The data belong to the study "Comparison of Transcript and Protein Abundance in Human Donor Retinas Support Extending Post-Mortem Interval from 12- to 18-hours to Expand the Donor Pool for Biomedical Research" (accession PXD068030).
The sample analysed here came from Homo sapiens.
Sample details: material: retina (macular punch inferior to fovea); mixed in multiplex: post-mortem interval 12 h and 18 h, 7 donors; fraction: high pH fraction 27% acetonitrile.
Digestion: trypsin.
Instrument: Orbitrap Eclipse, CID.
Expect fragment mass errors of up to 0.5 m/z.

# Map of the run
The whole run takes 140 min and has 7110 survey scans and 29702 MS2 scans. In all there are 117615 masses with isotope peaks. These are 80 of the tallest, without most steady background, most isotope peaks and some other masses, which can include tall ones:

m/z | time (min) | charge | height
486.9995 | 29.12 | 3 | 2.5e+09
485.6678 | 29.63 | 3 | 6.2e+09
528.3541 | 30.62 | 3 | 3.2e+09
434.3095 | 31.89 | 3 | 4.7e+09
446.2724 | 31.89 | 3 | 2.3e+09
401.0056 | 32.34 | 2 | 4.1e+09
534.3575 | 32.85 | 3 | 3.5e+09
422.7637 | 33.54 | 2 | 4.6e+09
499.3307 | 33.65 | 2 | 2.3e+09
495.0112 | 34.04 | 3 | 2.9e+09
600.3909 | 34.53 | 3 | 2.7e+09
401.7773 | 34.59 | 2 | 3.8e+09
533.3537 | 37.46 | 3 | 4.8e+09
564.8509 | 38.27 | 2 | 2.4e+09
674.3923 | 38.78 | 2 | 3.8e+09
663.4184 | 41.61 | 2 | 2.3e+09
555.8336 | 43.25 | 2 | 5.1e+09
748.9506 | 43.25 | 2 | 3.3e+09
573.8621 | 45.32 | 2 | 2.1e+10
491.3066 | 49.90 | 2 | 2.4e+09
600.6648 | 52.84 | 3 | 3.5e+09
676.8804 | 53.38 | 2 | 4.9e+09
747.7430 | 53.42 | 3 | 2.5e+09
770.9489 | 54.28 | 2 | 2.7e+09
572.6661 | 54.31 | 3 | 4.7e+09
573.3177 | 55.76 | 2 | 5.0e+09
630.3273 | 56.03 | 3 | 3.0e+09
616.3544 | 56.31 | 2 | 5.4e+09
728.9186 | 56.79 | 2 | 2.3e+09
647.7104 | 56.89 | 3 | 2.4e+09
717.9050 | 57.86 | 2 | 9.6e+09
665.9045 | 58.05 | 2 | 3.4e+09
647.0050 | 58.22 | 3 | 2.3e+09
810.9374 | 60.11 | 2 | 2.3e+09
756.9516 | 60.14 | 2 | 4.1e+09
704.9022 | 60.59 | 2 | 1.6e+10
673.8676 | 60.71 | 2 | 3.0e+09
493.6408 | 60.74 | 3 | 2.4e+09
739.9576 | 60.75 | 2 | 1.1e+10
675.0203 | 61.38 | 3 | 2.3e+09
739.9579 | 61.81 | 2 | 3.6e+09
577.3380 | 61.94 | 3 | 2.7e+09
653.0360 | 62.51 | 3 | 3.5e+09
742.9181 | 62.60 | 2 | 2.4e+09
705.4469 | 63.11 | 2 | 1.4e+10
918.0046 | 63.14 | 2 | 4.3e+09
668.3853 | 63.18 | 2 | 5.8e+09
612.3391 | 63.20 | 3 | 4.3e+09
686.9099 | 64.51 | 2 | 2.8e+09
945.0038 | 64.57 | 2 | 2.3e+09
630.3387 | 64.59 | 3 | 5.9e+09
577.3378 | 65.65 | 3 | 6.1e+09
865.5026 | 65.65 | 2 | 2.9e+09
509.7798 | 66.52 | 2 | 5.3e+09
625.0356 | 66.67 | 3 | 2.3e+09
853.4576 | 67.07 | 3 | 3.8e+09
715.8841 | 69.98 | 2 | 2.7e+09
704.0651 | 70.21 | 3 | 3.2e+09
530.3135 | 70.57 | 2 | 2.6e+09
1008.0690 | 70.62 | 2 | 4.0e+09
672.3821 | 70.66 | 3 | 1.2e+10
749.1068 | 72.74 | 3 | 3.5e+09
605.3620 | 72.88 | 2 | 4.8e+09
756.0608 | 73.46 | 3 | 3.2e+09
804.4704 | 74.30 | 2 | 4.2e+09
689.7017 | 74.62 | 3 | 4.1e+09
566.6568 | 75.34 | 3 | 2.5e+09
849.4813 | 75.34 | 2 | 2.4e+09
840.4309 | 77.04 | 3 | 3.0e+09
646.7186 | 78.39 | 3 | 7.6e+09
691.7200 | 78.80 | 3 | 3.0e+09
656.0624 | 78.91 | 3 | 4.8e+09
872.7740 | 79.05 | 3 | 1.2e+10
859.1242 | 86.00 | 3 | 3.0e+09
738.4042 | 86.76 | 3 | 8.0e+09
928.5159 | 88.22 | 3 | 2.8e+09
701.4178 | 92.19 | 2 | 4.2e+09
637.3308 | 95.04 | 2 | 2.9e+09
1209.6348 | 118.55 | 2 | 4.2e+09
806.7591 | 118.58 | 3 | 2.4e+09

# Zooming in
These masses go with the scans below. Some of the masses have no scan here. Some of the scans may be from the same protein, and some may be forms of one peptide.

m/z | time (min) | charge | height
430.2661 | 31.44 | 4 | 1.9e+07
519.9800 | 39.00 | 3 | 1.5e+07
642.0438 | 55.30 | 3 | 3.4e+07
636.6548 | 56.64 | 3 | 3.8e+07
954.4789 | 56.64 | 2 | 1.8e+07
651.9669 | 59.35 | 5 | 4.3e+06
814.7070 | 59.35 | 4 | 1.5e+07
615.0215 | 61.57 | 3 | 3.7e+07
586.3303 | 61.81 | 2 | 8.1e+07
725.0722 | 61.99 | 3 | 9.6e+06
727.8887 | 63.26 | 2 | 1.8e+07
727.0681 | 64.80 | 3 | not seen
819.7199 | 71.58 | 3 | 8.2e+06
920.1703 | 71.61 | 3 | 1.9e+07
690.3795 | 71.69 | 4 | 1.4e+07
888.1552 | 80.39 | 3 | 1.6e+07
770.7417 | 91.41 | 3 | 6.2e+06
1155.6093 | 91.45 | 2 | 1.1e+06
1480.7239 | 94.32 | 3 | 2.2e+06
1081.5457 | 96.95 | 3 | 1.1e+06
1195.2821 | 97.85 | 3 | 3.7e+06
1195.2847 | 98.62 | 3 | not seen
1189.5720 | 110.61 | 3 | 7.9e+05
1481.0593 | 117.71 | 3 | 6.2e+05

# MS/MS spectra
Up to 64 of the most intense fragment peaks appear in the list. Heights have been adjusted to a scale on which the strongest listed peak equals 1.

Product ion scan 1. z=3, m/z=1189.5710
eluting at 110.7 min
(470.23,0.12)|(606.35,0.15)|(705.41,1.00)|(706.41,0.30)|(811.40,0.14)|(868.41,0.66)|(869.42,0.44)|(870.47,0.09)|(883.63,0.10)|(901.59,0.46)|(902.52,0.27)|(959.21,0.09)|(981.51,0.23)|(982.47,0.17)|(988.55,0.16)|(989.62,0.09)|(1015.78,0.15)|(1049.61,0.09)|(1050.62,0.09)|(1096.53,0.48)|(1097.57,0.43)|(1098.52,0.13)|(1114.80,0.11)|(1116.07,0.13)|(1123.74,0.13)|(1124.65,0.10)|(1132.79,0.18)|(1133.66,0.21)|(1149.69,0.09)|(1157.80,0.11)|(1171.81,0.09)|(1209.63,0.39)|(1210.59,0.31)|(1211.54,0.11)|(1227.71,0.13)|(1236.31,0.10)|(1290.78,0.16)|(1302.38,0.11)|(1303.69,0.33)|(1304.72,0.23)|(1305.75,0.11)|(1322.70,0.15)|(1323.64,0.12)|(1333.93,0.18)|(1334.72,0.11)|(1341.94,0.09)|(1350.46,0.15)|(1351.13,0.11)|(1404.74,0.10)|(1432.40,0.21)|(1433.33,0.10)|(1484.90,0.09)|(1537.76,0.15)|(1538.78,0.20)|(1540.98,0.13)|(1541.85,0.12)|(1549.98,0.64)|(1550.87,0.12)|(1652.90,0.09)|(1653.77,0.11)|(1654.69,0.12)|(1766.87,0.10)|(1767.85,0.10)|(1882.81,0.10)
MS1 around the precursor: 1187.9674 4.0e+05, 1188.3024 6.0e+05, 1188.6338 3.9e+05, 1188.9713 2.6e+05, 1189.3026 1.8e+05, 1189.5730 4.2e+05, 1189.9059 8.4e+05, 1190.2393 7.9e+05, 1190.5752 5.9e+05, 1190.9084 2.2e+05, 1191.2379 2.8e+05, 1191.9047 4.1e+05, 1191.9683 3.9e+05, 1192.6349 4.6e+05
Sequences that fit:
1. [TMTpro]-ATEVPVSWESFNNGDC[Carbamidomethyl]FILDLGNNIHQW (very likely)
Protein: Gelsolin (GSN, P06396)
Peak assignments: 470.23 y3, 606.35 b3, 705.41 b4, 706.41 b4 iso1, 811.40 y6, 868.41 y7, 869.42 y7 iso1, 883.63 b6-H2O or b13++, 901.59 b6 or y15++, 981.51 y8, 982.47 y8 iso1, 988.55 b7, 989.62 b7 iso1, 1015.78 y17++, 1049.61 b16++, 1096.53 y9, 1132.79 y19++, 1209.63 y10, 1210.59 y10 iso1, 1236.31 b19++, 1303.69 b9, 1322.70 y11, 1323.64 y11 iso1, 1333.93 y22++, 1350.46 b21++, 1537.76 b11

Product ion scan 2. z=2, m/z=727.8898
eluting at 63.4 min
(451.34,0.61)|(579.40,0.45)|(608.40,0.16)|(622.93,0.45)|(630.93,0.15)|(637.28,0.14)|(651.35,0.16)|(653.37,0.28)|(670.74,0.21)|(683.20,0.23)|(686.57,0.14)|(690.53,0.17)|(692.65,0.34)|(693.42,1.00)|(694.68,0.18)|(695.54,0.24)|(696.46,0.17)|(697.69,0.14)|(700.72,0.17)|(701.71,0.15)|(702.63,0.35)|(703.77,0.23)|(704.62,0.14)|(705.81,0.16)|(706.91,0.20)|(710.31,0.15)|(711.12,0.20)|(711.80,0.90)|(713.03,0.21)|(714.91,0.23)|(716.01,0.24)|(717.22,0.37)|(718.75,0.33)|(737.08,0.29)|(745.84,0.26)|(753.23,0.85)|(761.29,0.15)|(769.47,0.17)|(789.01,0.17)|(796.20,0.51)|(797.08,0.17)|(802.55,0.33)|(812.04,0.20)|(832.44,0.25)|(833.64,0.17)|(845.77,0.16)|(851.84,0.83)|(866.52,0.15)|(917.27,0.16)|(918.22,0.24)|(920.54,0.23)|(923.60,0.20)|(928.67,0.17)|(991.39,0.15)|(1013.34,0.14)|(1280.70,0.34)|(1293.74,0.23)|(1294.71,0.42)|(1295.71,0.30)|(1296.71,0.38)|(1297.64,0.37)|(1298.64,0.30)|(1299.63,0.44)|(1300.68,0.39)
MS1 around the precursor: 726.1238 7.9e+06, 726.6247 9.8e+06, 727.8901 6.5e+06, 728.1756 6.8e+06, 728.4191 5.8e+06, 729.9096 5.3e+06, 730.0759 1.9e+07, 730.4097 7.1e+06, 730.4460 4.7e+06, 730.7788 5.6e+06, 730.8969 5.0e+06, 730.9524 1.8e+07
Sequences that fit:
1. [TMTpro]-GGISNVWFDR (toss-up)
Protein: Lysophospholipase-like protein 1 (LYPLAL1, Q5VWZ2), if the peptide is right
Peak assignments: 718.75 precursor-H2O++, 832.44 b6, 923.60 y7, 1280.70 b9

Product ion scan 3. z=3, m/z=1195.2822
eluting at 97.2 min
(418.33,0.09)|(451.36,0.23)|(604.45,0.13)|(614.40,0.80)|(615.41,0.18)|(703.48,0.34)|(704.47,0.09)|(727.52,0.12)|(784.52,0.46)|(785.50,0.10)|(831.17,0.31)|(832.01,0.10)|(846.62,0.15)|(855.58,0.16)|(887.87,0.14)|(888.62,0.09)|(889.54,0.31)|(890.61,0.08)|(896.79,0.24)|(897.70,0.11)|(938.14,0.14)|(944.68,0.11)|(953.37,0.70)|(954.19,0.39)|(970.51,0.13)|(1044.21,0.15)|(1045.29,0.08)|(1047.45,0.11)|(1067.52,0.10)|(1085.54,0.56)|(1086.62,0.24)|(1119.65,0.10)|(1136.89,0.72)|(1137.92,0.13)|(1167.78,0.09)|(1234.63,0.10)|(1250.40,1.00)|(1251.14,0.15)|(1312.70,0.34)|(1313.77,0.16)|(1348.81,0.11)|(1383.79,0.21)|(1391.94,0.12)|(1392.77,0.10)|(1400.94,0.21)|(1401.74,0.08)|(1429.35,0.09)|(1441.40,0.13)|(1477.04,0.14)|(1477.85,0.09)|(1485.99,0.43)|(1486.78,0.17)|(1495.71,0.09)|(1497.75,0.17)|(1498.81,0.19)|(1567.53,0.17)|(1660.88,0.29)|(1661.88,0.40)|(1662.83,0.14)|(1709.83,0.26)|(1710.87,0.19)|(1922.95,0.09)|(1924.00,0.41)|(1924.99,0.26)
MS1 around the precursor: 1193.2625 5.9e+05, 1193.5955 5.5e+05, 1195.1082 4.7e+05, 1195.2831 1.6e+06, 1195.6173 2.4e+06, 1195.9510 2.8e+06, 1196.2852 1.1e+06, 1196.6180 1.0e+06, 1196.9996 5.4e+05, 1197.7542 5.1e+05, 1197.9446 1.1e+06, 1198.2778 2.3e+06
Sequences that fit:
1. [TMTpro]-ISVVWN[Deamidated]DDSSSTLTIYNANIDDAGIYK[TMTpro] (very likely)
Protein: Neural cell adhesion molecule 1 (NCAM1, P13591)
Peak assignments: 418.33 b1, 451.36 y1, 604.45 b3, 614.40 y2, 615.41 y2 iso1, 703.48 b4, 704.47 b4 iso1, 727.52 y3, 784.52 y4, 785.50 y4 iso1, 831.17 y12++, 846.62 b13-H2O++, 855.58 y5, 887.87 y13++, 889.54 b5, 890.61 b5 iso1, 938.14 y14++, 970.51 y6, 1044.21 b16++, 1067.52 y7-H2O, 1085.54 y7, 1086.62 y7 iso1, 1119.65 b7, 1136.89 b18++, 1234.63 b8, 1250.40 b20++, 1312.70 y9, 1313.77 y9 iso1, 1383.79 y10, 1400.94 b23++, 1429.35 b24++, 1441.40 y23++, 1485.99 b25++, 1495.71 b11, 1497.75 y11, 1498.81 y11 iso1, 1567.53 b26++, 1660.88 y12, 1709.83 b13, 1710.87 b13 iso1, 1924.00 b15, 1924.99 b15 iso1

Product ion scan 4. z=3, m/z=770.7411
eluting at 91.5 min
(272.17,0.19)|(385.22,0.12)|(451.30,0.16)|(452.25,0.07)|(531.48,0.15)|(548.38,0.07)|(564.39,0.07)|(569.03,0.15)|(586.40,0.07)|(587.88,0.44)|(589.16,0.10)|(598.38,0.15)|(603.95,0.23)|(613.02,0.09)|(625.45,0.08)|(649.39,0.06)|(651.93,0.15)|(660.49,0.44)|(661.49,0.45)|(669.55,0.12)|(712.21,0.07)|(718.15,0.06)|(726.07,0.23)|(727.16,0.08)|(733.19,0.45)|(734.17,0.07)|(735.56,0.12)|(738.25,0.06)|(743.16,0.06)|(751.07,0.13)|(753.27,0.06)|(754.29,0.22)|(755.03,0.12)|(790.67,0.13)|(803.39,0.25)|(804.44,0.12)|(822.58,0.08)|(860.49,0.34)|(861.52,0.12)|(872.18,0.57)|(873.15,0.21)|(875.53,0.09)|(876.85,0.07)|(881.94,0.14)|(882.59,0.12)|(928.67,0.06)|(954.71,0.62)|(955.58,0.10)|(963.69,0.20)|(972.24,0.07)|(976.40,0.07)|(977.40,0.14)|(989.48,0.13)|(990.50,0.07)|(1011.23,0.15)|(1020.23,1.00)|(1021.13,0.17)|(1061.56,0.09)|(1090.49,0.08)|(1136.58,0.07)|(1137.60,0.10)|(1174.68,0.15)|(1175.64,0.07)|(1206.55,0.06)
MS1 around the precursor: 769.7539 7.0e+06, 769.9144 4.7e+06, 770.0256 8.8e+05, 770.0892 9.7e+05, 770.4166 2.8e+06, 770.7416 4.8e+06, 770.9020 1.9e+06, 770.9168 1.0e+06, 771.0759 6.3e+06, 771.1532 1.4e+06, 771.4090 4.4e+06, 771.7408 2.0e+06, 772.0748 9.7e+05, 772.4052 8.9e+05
Sequences that fit:
1. [TMTpro]-VVAGDEWLFEGPGTYIPR (near certain)
Protein: Major vault protein (MVP, Q14764)
Peak assignments: 272.17 y2, 385.22 y3, 531.48 b7++ or y4-NH3, 548.38 y4, 569.03 y10++, 587.88 b8++, 625.45 y11++, 649.39 y5, 661.49 b9++, 726.07 b10++, 754.29 b11++, 803.39 y7, 804.44 y7 iso1, 822.58 b13-H2O++, 860.49 y8, 861.52 y8 iso1, 875.53 b6, 881.94 b14++, 963.69 b15++, 989.48 y9, 990.50 y9 iso1, 1011.23 b16-H2O++, 1020.23 b16++, 1061.56 b7, 1136.58 y10, 1174.68 b8, 1175.64 b8 iso1

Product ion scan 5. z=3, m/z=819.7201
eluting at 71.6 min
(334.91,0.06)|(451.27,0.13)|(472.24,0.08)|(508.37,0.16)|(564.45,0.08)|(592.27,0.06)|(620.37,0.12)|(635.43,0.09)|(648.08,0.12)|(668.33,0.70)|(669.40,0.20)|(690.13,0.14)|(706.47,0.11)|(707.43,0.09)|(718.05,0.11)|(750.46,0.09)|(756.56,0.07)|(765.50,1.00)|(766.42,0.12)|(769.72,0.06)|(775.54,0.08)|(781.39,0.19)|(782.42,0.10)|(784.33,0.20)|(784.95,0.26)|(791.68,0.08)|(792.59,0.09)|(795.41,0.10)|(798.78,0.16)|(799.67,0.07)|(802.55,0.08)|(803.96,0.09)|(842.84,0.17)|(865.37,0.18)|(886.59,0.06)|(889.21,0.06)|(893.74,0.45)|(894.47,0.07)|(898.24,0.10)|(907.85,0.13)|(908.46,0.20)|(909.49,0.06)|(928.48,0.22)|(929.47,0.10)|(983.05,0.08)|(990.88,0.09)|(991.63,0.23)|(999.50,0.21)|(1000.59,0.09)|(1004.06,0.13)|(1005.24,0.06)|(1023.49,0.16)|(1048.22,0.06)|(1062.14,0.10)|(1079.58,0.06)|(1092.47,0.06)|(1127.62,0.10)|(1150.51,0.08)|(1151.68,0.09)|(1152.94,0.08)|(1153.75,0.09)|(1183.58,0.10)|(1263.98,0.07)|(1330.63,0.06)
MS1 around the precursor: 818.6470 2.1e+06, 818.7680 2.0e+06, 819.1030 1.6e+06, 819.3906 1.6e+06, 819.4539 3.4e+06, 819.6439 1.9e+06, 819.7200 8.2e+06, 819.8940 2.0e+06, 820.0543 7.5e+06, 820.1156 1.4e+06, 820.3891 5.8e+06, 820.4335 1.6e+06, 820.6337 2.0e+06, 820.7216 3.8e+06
Sequences that fit:
1. [TMTpro]-DSQC[Carbamidomethyl]IDC[Carbamidomethyl]FQAFLPVHC[Carbamidomethyl]R (near certain)
Protein: GPI alpha-1,4-mannosyltransferase I, stabilizing subunit (PIGX, Q8TBF5)
Peak assignments: 334.91 y5++, 472.24 y3, 564.45 y9++, 592.27 b7++, 635.43 b3, 668.33 y5, 669.40 y5 iso1, 718.05 y11++, 756.56 b10-H2O++, 765.50 b10++, 775.54 y12++, 781.39 y6, 782.42 y6 iso1, 795.41 b4, 886.59 b12-H2O++, 908.46 b5, 909.49 b5 iso1, 928.48 y7, 929.47 y7 iso1, 999.50 y8, 1000.59 y8 iso1, 1023.49 b6, 1062.14 b15++, 1127.62 y9, 1183.58 b7, 1330.63 b8

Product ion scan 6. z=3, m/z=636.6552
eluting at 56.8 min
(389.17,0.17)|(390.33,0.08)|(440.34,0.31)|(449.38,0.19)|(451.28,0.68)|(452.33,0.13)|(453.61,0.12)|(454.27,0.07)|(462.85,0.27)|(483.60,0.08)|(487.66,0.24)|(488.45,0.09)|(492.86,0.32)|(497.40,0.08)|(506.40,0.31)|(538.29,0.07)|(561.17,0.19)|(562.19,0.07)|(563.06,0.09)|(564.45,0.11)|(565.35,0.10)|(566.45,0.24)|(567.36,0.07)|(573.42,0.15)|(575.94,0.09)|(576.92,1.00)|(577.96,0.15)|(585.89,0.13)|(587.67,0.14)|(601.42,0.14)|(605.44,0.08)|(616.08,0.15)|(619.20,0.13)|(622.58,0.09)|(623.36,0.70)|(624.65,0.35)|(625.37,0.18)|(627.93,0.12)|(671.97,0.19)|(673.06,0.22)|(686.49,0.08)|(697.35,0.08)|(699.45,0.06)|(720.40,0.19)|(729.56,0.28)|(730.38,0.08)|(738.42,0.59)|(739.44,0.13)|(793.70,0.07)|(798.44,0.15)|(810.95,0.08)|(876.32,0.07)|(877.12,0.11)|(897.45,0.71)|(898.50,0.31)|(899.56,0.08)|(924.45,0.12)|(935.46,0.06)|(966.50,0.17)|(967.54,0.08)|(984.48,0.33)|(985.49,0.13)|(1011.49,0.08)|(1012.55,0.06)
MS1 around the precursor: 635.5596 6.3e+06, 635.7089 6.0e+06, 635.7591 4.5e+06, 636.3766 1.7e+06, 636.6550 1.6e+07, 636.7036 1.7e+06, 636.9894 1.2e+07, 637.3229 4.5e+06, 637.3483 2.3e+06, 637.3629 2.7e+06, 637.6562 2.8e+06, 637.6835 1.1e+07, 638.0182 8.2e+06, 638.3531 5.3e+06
Sequences that fit:
1. [TMTpro]-C[Carbamidomethyl]MTTVSWDGDK[TMTpro] (near certain)
Protein: Retinol-binding protein 1 (RBP1, P09455)
Peak assignments: 440.34 b5-H2O++, 449.38 b5++, 451.28 y1, 452.33 y1 iso1, 462.85 y5++, 492.86 b6++, 497.40 y6-H2O++, 506.40 y6++, 566.45 y2, 567.36 y2 iso1, 576.92 b7-H2O++, 585.89 b7++, 623.36 y3, 671.97 b9++, 697.35 b3, 720.40 y4-H2O or b10-H2O++, 729.56 b10++, 738.42 y4, 739.44 y4 iso1, 798.44 b4, 897.45 b5, 898.50 b5 iso1, 924.45 y5, 966.50 b6-H2O, 967.54 b6-H2O iso1, 984.48 b6, 985.49 b6 iso1, 1011.49 y6

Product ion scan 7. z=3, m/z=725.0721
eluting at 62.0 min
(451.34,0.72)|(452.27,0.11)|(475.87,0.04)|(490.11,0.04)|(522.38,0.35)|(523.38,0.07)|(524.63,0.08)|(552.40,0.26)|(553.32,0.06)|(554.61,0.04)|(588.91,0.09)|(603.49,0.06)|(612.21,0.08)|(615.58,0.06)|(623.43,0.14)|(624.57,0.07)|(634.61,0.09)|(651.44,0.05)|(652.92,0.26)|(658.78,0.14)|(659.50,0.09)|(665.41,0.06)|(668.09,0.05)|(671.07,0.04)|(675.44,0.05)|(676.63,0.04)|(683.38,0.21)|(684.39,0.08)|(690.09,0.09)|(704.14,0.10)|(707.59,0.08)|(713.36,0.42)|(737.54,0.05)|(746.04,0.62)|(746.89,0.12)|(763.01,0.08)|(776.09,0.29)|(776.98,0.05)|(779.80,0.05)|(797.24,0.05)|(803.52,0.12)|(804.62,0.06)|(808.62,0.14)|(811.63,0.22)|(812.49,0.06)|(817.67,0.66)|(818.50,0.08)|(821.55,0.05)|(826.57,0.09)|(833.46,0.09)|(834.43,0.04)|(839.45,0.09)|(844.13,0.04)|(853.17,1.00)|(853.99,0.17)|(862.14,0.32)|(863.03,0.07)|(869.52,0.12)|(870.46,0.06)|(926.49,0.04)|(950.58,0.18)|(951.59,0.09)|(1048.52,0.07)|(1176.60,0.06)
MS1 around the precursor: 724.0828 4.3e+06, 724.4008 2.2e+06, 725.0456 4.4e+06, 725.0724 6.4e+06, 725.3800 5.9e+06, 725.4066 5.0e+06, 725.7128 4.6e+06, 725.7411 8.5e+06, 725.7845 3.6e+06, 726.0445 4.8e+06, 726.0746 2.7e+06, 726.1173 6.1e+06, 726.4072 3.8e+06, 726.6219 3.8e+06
Sequences that fit:
1. [TMTpro]-ISAVQFPESADTTAK[TMTpro] (near certain)
Protein: cGMP-inhibited 3',5'-cyclic phosphodiesterase 3A (PDE3A, Q14432)
Peak assignments: 451.34 y1, 452.27 y1 iso1, 522.38 y2, 523.38 y2 iso1, 588.91 b8++, 612.21 y9++, 623.43 y3, 624.57 y3 iso1, 675.44 b4, 776.09 b12++, 803.52 b5, 804.62 b5 iso1, 817.67 b13-H2O++, 821.55 y5-H2O, 839.45 y5, 853.17 b14-H2O++, 862.14 b14++, 869.52 y14-H2O++, 950.58 b6, 951.59 b6 iso1, 1176.60 b8

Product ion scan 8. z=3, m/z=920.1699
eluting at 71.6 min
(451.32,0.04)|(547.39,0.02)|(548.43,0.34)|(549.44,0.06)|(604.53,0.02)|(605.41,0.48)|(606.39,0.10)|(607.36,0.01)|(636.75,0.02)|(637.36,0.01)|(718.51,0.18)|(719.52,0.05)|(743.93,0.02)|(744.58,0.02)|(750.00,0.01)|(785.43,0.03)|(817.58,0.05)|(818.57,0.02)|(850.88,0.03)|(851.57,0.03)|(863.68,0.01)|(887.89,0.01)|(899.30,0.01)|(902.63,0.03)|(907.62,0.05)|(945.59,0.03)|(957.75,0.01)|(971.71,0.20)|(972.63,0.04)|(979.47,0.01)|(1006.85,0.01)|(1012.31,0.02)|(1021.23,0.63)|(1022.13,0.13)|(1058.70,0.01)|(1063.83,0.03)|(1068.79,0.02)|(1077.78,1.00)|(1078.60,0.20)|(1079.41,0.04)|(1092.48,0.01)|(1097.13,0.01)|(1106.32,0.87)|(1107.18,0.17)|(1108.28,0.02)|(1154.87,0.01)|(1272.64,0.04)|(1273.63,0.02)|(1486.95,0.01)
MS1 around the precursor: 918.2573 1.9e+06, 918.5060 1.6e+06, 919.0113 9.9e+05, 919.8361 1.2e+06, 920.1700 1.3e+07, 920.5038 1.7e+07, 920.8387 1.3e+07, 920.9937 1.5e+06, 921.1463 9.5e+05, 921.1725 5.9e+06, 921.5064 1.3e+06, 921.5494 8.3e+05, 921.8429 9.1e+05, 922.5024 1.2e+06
Sequences that fit:
1. [TMTpro]-VHVSEEGTEPEAMLQVLGPK[TMTpro] (near certain)
Protein: Gelsolin (GSN, P06396)
Peak assignments: 451.32 y1, 548.43 y2, 549.44 y2 iso1, 605.41 y3, 606.39 y3 iso1, 718.51 y4, 719.52 y4 iso1, 785.43 b12++, 817.58 y5, 818.57 y5 iso1, 850.88 b13++, 907.62 b14++, 945.59 y6, 971.71 b15++, 1021.23 b16++, 1058.70 y7, 1077.78 b17++, 1106.32 b18++, 1272.64 b9, 1273.63 b9 iso1, 1486.95 y11

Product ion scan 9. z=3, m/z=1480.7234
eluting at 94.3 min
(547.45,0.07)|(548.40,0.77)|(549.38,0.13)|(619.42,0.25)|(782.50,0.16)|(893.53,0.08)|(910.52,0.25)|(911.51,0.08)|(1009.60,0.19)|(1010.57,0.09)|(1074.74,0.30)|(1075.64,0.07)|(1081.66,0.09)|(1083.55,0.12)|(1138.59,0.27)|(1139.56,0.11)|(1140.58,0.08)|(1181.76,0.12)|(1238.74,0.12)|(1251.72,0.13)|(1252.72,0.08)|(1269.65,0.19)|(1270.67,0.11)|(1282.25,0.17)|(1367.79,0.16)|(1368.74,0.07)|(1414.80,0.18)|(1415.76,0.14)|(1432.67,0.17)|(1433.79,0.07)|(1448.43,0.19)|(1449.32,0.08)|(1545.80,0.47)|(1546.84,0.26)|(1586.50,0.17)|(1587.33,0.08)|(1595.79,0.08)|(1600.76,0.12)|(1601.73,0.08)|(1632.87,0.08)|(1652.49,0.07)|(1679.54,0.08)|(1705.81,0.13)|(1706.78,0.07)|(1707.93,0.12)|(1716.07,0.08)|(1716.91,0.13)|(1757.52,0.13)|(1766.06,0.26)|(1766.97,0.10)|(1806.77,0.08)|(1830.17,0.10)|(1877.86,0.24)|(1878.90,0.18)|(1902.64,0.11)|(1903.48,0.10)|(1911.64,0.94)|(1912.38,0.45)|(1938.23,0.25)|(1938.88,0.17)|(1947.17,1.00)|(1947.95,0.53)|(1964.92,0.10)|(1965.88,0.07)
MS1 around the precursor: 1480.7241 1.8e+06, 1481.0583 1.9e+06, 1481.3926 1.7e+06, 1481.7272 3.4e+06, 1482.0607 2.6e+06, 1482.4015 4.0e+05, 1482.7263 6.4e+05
Sequences that fit:
1. [TMTpro]-SIQYTDAGEYIC[Carbamidomethyl]TASNTIGQDSQSMYLEVQYAPK[TMTpro] (near certain)
Protein: Neural cell adhesion molecule 1 (NCAM1, P13591)
Peak assignments: 548.40 y2, 549.38 y2 iso1, 619.42 y3, 782.50 y4, 893.53 y5-NH3, 910.52 y5, 911.51 y5 iso1, 1009.60 y6, 1010.57 y6 iso1, 1074.74 y16++, 1081.66 b17-H2O++, 1083.55 b7, 1138.59 y7, 1139.56 y7 iso1, 1181.76 y18++, 1238.74 y19++, 1251.72 y8, 1252.72 y8 iso1, 1269.65 b9, 1270.67 b9 iso1, 1282.25 y20++, 1414.80 y9, 1415.76 y9 iso1, 1432.67 b10, 1433.79 b10 iso1, 1448.43 y23++ or b24++, 1545.80 y10 or b11, 1586.50 y25++ or b26-H2O++, 1632.87 y11, 1679.54 y27++, 1705.81 b12, 1706.78 b12 iso1, 1766.06 b29++, 1806.77 b13, 1830.17 b30++, 1877.86 b14, 1878.90 b14 iso1, 1902.64 b31-H2O++, 1911.64 b31++, 1947.17 b32++, 1964.92 b15, 1965.88 b15 iso1

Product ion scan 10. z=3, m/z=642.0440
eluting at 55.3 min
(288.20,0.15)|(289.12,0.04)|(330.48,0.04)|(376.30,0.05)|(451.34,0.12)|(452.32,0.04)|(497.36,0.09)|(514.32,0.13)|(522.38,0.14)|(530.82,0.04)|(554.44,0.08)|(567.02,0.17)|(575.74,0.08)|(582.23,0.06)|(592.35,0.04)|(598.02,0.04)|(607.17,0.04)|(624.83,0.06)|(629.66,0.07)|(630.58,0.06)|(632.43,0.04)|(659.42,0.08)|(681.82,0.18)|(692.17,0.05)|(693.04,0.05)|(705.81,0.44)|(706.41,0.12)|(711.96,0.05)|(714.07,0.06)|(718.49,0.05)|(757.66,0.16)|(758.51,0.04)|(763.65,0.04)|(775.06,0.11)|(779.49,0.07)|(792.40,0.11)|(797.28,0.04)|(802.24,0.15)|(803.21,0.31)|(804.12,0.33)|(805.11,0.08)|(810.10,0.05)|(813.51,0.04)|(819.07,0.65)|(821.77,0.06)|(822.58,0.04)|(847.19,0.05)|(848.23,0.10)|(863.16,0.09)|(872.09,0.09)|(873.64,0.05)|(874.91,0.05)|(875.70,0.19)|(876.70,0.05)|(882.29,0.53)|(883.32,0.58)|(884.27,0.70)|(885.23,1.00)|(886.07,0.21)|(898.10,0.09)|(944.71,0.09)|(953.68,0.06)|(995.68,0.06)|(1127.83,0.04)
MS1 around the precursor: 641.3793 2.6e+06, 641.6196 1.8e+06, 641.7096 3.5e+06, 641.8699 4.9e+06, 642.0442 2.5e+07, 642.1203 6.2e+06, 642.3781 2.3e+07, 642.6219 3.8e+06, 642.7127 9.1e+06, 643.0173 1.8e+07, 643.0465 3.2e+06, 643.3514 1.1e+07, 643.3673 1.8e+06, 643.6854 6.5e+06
Sequences that fit:
1. [TMTpro]-ALSSEWK[TMTpro]PEIR (near certain)
Protein: Neural cell adhesion molecule 1 (NCAM1, P13591)
Peak assignments: 288.20 y2, 376.30 b1, 497.36 y4-NH3, 514.32 y4, 567.02 y6++, 705.81 b7++, 718.49 y9++, 775.06 y10++, 792.40 b5, 819.07 b9++, 875.70 b10++

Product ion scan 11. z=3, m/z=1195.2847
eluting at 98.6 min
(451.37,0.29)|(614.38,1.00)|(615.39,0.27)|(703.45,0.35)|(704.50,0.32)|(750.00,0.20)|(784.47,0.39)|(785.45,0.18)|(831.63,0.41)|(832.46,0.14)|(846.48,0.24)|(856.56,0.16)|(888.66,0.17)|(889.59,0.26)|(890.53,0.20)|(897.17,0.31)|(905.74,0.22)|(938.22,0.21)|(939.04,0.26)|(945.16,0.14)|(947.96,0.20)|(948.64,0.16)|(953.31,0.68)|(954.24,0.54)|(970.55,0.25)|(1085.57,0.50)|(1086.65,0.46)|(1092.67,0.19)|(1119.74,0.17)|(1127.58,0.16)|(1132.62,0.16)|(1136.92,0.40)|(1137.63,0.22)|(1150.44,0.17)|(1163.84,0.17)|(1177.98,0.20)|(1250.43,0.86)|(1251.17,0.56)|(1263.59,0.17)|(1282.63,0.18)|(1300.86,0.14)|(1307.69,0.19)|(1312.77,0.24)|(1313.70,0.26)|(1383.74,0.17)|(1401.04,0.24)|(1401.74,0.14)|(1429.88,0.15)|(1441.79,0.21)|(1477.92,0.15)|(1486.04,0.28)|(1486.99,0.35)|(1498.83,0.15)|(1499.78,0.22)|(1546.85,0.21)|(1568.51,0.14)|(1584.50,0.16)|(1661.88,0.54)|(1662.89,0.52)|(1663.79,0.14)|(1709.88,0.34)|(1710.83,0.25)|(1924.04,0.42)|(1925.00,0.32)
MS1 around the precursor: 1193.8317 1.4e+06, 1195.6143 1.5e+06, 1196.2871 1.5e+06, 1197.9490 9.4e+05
The same precursor as scan 3. A modification may sit on another residue here, which would move the fragments between the two sites. The peaks in common include scan 3's y1, y2, y4, y6, y7, y9, y10 and y12++.
Sequences that fit:
1. [TMTpro]-ISVVWNDDSSSTLTIYN[Deamidated]ANIDDAGIYK[TMTpro] (likely)
2. [TMTpro]-ISVVWN[Deamidated]DDSSSTLTIYNANIDDAGIYK[TMTpro] (long shot)
3. [TMTpro]-ISVVWNDDSSSTLTIYNAN[Deamidated]IDDAGIYK[TMTpro] (long shot)
Positional isomers that this scan does not fully resolve.
Protein: Neural cell adhesion molecule 1 (NCAM1, P13591)
Peak assignments (top candidate): 451.37 y1, 614.38 y2, 615.39 y2 iso1, 703.45 b4, 750.00 y11++, 784.47 y4, 785.45 y4 iso1, 831.63 y12++, 889.59 b5, 905.74 b14++, 970.55 y6, 1085.57 y7, 1127.58 b18-H2O++, 1132.62 y18++, 1136.92 b18++, 1250.43 b20++, 1307.69 b21++, 1312.77 y9, 1383.74 y10, 1401.04 b23++, 1486.04 b25++, 1498.83 y11, 1661.88 y12, 1662.89 y12 iso1

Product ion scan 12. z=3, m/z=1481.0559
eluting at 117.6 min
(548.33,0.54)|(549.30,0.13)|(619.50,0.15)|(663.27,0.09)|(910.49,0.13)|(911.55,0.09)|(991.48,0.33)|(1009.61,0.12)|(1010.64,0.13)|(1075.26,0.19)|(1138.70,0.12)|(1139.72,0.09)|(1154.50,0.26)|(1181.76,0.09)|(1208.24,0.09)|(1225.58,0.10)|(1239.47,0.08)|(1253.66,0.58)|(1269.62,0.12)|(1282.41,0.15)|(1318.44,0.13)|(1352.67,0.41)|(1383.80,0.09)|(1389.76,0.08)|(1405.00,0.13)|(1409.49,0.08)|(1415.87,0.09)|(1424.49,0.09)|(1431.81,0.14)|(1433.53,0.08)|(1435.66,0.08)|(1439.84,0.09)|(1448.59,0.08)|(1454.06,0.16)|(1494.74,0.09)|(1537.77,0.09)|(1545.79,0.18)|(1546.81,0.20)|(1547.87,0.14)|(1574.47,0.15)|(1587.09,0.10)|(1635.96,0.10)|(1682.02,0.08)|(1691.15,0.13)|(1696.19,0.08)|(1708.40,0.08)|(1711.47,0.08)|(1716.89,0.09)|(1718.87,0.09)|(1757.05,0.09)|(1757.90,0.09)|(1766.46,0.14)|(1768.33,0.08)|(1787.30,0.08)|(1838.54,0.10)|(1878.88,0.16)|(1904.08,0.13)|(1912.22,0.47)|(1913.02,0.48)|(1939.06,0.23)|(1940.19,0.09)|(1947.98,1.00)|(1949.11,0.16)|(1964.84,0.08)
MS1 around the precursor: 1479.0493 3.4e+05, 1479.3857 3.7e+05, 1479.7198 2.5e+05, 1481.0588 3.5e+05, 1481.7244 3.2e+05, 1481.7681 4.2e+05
Sequences that fit:
1. [TMTpro]-SIQYTDAGEYIC[Carbamidomethyl]TASN[Deamidated]TIGQDSQSMYLEVQYAPK[TMTpro] (long shot)
2. [TMTpro]-SIQYTDAGEYIC[Carbamidomethyl]TASNTIGQ[Deamidated]DSQSMYLEVQYAPK[TMTpro] (long shot)
3. [TMTpro]-SIQYTDAGEYIC[Carbamidomethyl]TASNTIGQDSQ[Deamidated]SMYLEVQYAPK[TMTpro] (long shot)
4. [TMTpro]-SIQYTDAGEYIC[Carbamidomethyl]TASNTIGQDSQSMYLEVQYAPK[TMTpro] picked at isotope +1 (long shot)
Protein: Neural cell adhesion molecule 1 (NCAM1, P13591), if the peptide is right
Peak assignments (top candidate): 548.33 y2, 549.30 y2 iso1, 619.50 y3, 910.49 y5, 911.55 y5 iso1, 991.48 y6-H2O, 1009.61 y6, 1138.70 y7, 1139.72 y7 iso1, 1181.76 y18++, 1239.47 y19++, 1269.62 b9, 1318.44 y21++, 1405.00 b23++, 1439.84 b24-H2O++ or y23-H2O++, 1448.59 y23++ or b24++, 1545.79 y10 or b11, 1587.09 y25++ or b26-H2O++, 1716.89 b28++, 1766.46 b29++, 1912.22 b31++, 1964.84 b15

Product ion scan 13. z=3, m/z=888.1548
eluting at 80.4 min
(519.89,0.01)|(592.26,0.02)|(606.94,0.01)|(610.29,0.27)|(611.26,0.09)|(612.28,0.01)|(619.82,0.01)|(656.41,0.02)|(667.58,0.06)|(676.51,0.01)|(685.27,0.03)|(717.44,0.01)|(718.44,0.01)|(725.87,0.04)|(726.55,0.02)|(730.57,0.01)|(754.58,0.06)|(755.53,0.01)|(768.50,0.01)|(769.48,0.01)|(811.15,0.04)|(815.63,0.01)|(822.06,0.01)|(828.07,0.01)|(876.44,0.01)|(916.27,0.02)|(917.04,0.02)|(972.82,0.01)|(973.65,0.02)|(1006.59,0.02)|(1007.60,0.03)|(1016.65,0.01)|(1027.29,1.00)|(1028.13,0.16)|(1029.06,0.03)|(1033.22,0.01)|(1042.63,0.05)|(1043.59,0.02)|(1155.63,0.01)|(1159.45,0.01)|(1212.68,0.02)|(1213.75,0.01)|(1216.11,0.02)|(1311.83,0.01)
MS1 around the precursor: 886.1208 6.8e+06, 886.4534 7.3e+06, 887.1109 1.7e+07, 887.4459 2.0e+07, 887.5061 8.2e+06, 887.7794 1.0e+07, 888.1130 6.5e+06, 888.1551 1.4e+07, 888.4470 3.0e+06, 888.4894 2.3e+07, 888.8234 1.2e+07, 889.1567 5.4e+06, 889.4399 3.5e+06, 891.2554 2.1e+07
Sequences that fit:
1. [TMTpro]-EASM[Oxidation]EGIVTIVGLK[TMTpro]PETTY (very likely)
Protein: Neural cell adhesion molecule 1 (NCAM1, P13591)
Peak assignments: 610.29 y5, 611.26 y5 iso1, 667.58 b10-H2O++, 725.87 b11++, 811.15 b13++, 1027.29 b14++, 1042.63 y6, 1043.59 y6 iso1, 1212.68 y8, 1213.75 y8 iso1

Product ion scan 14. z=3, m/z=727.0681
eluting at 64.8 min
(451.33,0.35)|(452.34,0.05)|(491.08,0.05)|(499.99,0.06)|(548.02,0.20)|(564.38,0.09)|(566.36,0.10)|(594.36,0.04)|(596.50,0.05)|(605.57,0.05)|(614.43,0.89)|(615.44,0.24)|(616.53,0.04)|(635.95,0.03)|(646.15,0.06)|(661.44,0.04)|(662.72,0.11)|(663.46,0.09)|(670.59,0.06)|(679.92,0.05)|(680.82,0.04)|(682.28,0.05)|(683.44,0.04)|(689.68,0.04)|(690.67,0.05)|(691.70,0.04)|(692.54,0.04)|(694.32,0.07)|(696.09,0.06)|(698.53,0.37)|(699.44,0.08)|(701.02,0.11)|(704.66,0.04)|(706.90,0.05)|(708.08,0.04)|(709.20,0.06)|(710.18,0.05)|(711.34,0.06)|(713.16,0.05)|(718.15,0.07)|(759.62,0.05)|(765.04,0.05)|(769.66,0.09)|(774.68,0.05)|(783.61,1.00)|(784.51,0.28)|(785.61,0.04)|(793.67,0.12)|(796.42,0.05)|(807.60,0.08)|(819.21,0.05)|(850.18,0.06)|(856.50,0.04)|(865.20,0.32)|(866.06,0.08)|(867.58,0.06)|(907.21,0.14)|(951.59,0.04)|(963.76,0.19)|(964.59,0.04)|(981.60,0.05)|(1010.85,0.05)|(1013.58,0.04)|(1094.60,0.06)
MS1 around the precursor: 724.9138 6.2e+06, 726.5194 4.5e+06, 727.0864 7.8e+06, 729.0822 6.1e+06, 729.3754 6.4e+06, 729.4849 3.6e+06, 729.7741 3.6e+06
Relative to scan 3, this peptide measures about 1404.64 Da lighter. Shared peaks include scan 3's y1 and y2. Shifted by that mass, divided by the ion's charge: that scan's b20++ to 548.02 (b7++ here), b23++ to 698.53 (b10++ here), b25++ to 783.61 (b12++ here), b26++ to 865.20 (b13++ here).
Sequences that fit:
1. [TMTpro]-TIYNANIDDAGIYK[TMTpro] (near certain)
Protein: Neural cell adhesion molecule 1 (NCAM1, P13591)
Peak assignments: 451.33 y1, 452.34 y1 iso1, 548.02 b7++, 614.43 y2, 615.44 y2 iso1, 662.72 b9++, 682.28 b3, 692.54 y10++, 698.53 b10++, 783.61 b12++, 796.42 b4, 865.20 b13++, 867.58 b5, 981.60 b6, 1094.60 b7

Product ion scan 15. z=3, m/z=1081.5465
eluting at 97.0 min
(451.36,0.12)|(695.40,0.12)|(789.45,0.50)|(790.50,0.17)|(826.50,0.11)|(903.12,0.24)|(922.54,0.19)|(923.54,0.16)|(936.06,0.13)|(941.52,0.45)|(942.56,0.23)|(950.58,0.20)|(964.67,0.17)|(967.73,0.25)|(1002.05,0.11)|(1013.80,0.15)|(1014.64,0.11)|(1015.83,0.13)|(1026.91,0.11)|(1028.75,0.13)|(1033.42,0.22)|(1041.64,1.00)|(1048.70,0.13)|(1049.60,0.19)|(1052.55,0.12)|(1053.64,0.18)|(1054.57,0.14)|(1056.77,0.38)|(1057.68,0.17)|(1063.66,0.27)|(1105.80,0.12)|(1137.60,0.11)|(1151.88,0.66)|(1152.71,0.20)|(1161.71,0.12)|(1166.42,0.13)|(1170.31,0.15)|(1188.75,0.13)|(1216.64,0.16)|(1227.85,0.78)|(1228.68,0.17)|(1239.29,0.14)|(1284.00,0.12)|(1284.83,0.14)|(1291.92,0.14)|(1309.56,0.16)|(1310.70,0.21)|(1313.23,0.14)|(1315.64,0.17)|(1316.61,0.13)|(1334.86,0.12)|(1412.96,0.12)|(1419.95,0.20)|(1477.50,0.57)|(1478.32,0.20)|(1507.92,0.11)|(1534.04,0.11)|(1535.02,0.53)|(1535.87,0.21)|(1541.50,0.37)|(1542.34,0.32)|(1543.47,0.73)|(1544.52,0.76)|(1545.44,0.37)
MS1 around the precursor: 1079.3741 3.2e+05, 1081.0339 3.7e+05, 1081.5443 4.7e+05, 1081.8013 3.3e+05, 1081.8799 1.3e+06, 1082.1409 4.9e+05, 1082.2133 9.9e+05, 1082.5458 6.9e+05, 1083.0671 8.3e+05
Sequences that fit:
1. [TMTpro]-NYIMDFQVGK[TMTpro]EFEEDLTGIDDR (near certain)
Protein: Retinol-binding protein 1 (RBP1, P09455)
Peak assignments: 695.40 b3, 789.45 y7, 790.50 y7 iso1, 826.50 b4, 903.12 b10++, 936.06 y13++, 941.52 b5, 942.56 b5 iso1, 964.67 y14++, 967.73 b11++, 1033.42 y9, 1105.80 b13++, 1151.88 y17++, 1170.31 b14++, 1216.64 b7, 1227.85 b15++, 1309.56 y11, 1315.64 b8, 1316.61 b8 iso1, 1334.86 b17++, 1412.96 y21++, 1419.95 b19++, 1477.50 b20++, 1535.02 b21++

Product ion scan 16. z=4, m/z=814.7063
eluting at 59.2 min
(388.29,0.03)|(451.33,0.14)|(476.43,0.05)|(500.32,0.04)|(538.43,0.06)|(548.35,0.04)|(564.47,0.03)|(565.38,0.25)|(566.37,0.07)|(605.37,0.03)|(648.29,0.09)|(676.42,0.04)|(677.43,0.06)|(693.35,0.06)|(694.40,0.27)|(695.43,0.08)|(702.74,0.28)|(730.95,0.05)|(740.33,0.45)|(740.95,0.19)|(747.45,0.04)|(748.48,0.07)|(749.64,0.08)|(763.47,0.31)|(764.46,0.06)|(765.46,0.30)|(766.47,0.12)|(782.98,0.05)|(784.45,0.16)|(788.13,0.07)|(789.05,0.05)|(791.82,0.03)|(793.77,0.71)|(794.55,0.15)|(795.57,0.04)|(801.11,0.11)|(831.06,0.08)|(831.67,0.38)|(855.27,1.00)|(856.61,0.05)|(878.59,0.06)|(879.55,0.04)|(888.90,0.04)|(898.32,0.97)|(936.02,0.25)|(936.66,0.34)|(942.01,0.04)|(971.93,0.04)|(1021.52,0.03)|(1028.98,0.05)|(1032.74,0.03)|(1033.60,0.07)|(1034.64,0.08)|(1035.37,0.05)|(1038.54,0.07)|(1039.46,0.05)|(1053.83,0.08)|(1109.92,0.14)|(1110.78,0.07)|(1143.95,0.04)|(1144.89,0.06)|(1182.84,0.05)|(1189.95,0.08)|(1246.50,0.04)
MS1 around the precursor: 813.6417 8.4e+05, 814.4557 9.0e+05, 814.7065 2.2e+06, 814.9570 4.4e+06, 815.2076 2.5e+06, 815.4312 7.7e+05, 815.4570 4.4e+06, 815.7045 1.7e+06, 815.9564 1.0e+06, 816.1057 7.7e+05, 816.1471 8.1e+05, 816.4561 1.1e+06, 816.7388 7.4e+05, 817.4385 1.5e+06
Sequences that fit:
1. [TMTpro]-K[TMTpro]VDK[TMTpro]NDEAEYIC[Carbamidomethyl]IAENK[TMTpro] (near certain)
Protein: Neural cell adhesion molecule 1 (NCAM1, P13591)
Peak assignments: 451.33 y1, 548.35 y2-NH3, 565.38 y2, 566.37 y2 iso1, 648.29 b9+++, 676.42 y3-H2O, 677.43 y3-NH3, 694.40 y3, 695.43 y3 iso1, 702.74 b10+++, 740.33 b11+++, 747.45 y4-H2O, 765.46 y4, 766.47 y4 iso1, 793.77 b12+++, 855.27 b14+++, 878.59 y5, 879.55 y5 iso1, 898.32 b8-H2O++ or b15+++, 936.02 b16+++, 936.66 y13++, 1021.52 y6-NH3, 1038.54 y6, 1039.46 y6 iso1, 1109.92 b11++

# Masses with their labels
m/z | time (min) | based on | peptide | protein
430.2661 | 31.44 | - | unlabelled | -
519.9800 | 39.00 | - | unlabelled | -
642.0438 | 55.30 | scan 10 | [TMTpro]-ALSSEWK[TMTpro]PEIR | NCAM1
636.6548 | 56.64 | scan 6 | [TMTpro]-C[Carbamidomethyl]MTTVSWDGDK[TMTpro] | RBP1
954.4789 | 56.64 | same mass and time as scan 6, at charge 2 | [TMTpro]-C[Carbamidomethyl]MTTVSWDGDK[TMTpro] | RBP1
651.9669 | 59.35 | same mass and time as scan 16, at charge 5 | [TMTpro]-K[TMTpro]VDK[TMTpro]NDEAEYIC[Carbamidomethyl]IAENK[TMTpro] | NCAM1
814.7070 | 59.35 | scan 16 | [TMTpro]-K[TMTpro]VDK[TMTpro]NDEAEYIC[Carbamidomethyl]IAENK[TMTpro] | NCAM1
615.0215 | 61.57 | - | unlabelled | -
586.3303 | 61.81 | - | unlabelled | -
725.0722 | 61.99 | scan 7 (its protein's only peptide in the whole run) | [TMTpro]-ISAVQFPESADTTAK[TMTpro] | PDE3A (rests on one peptide)
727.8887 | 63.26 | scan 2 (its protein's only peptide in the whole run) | [TMTpro]-GGISNVWFDR (uncertain) | LYPLAL1, if the peptide is right (rests on one peptide)
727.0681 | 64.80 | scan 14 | [TMTpro]-TIYNANIDDAGIYK[TMTpro] | NCAM1
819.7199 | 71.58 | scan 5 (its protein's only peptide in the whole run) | [TMTpro]-DSQC[Carbamidomethyl]IDC[Carbamidomethyl]FQAFLPVHC[Carbamidomethyl]R | PIGX (rests on one peptide)
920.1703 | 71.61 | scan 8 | [TMTpro]-VHVSEEGTEPEAMLQVLGPK[TMTpro] | GSN
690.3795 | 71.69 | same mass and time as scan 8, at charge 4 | [TMTpro]-VHVSEEGTEPEAMLQVLGPK[TMTpro] | GSN
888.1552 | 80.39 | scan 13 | [TMTpro]-EASM[Oxidation]EGIVTIVGLK[TMTpro]PETTY | NCAM1
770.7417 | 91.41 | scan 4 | [TMTpro]-VVAGDEWLFEGPGTYIPR | MVP
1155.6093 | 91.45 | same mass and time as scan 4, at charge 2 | [TMTpro]-VVAGDEWLFEGPGTYIPR | MVP
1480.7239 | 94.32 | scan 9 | [TMTpro]-SIQYTDAGEYIC[Carbamidomethyl]TASNTIGQDSQSMYLEVQYAPK[TMTpro] | NCAM1
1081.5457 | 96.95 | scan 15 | [TMTpro]-NYIMDFQVGK[TMTpro]EFEEDLTGIDDR | RBP1
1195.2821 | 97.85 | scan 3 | [TMTpro]-ISVVWN[Deamidated]DDSSSTLTIYNANIDDAGIYK[TMTpro] | NCAM1
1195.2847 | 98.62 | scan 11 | [TMTpro]-ISVVWNDDSSSTLTIYN[Deamidated]ANIDDAGIYK[TMTpro] (site uncertain) | NCAM1
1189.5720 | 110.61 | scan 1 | [TMTpro]-ATEVPVSWESFNNGDC[Carbamidomethyl]FILDLGNNIHQW | GSN
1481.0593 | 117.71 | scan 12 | [TMTpro]-SIQYTDAGEYIC[Carbamidomethyl]TASN[Deamidated]TIGQDSQSMYLEVQYAPK[TMTpro] (only a guess) | NCAM1, if the peptide is right

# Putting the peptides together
- Scans 1 and 8: 2 peptides of Gelsolin (GSN, P06396). These scans cover residues 200-227 and 258-277 of its 782 residues.
- Scans 3, 9, 10, 11, 13, 14 and 16: 6 peptides of Neural cell adhesion molecule 1 (NCAM1, P13591). These scans cover residues 69-95, 276-292, 384-417, 564-582 and 651-661 of its 858 residues. Scan 12 may belong here too.
- Scans 6 and 15: 2 peptides of Retinol-binding protein 1 (RBP1, P09455). These scans cover residues 60-81 and 83-93 of its 135 residues.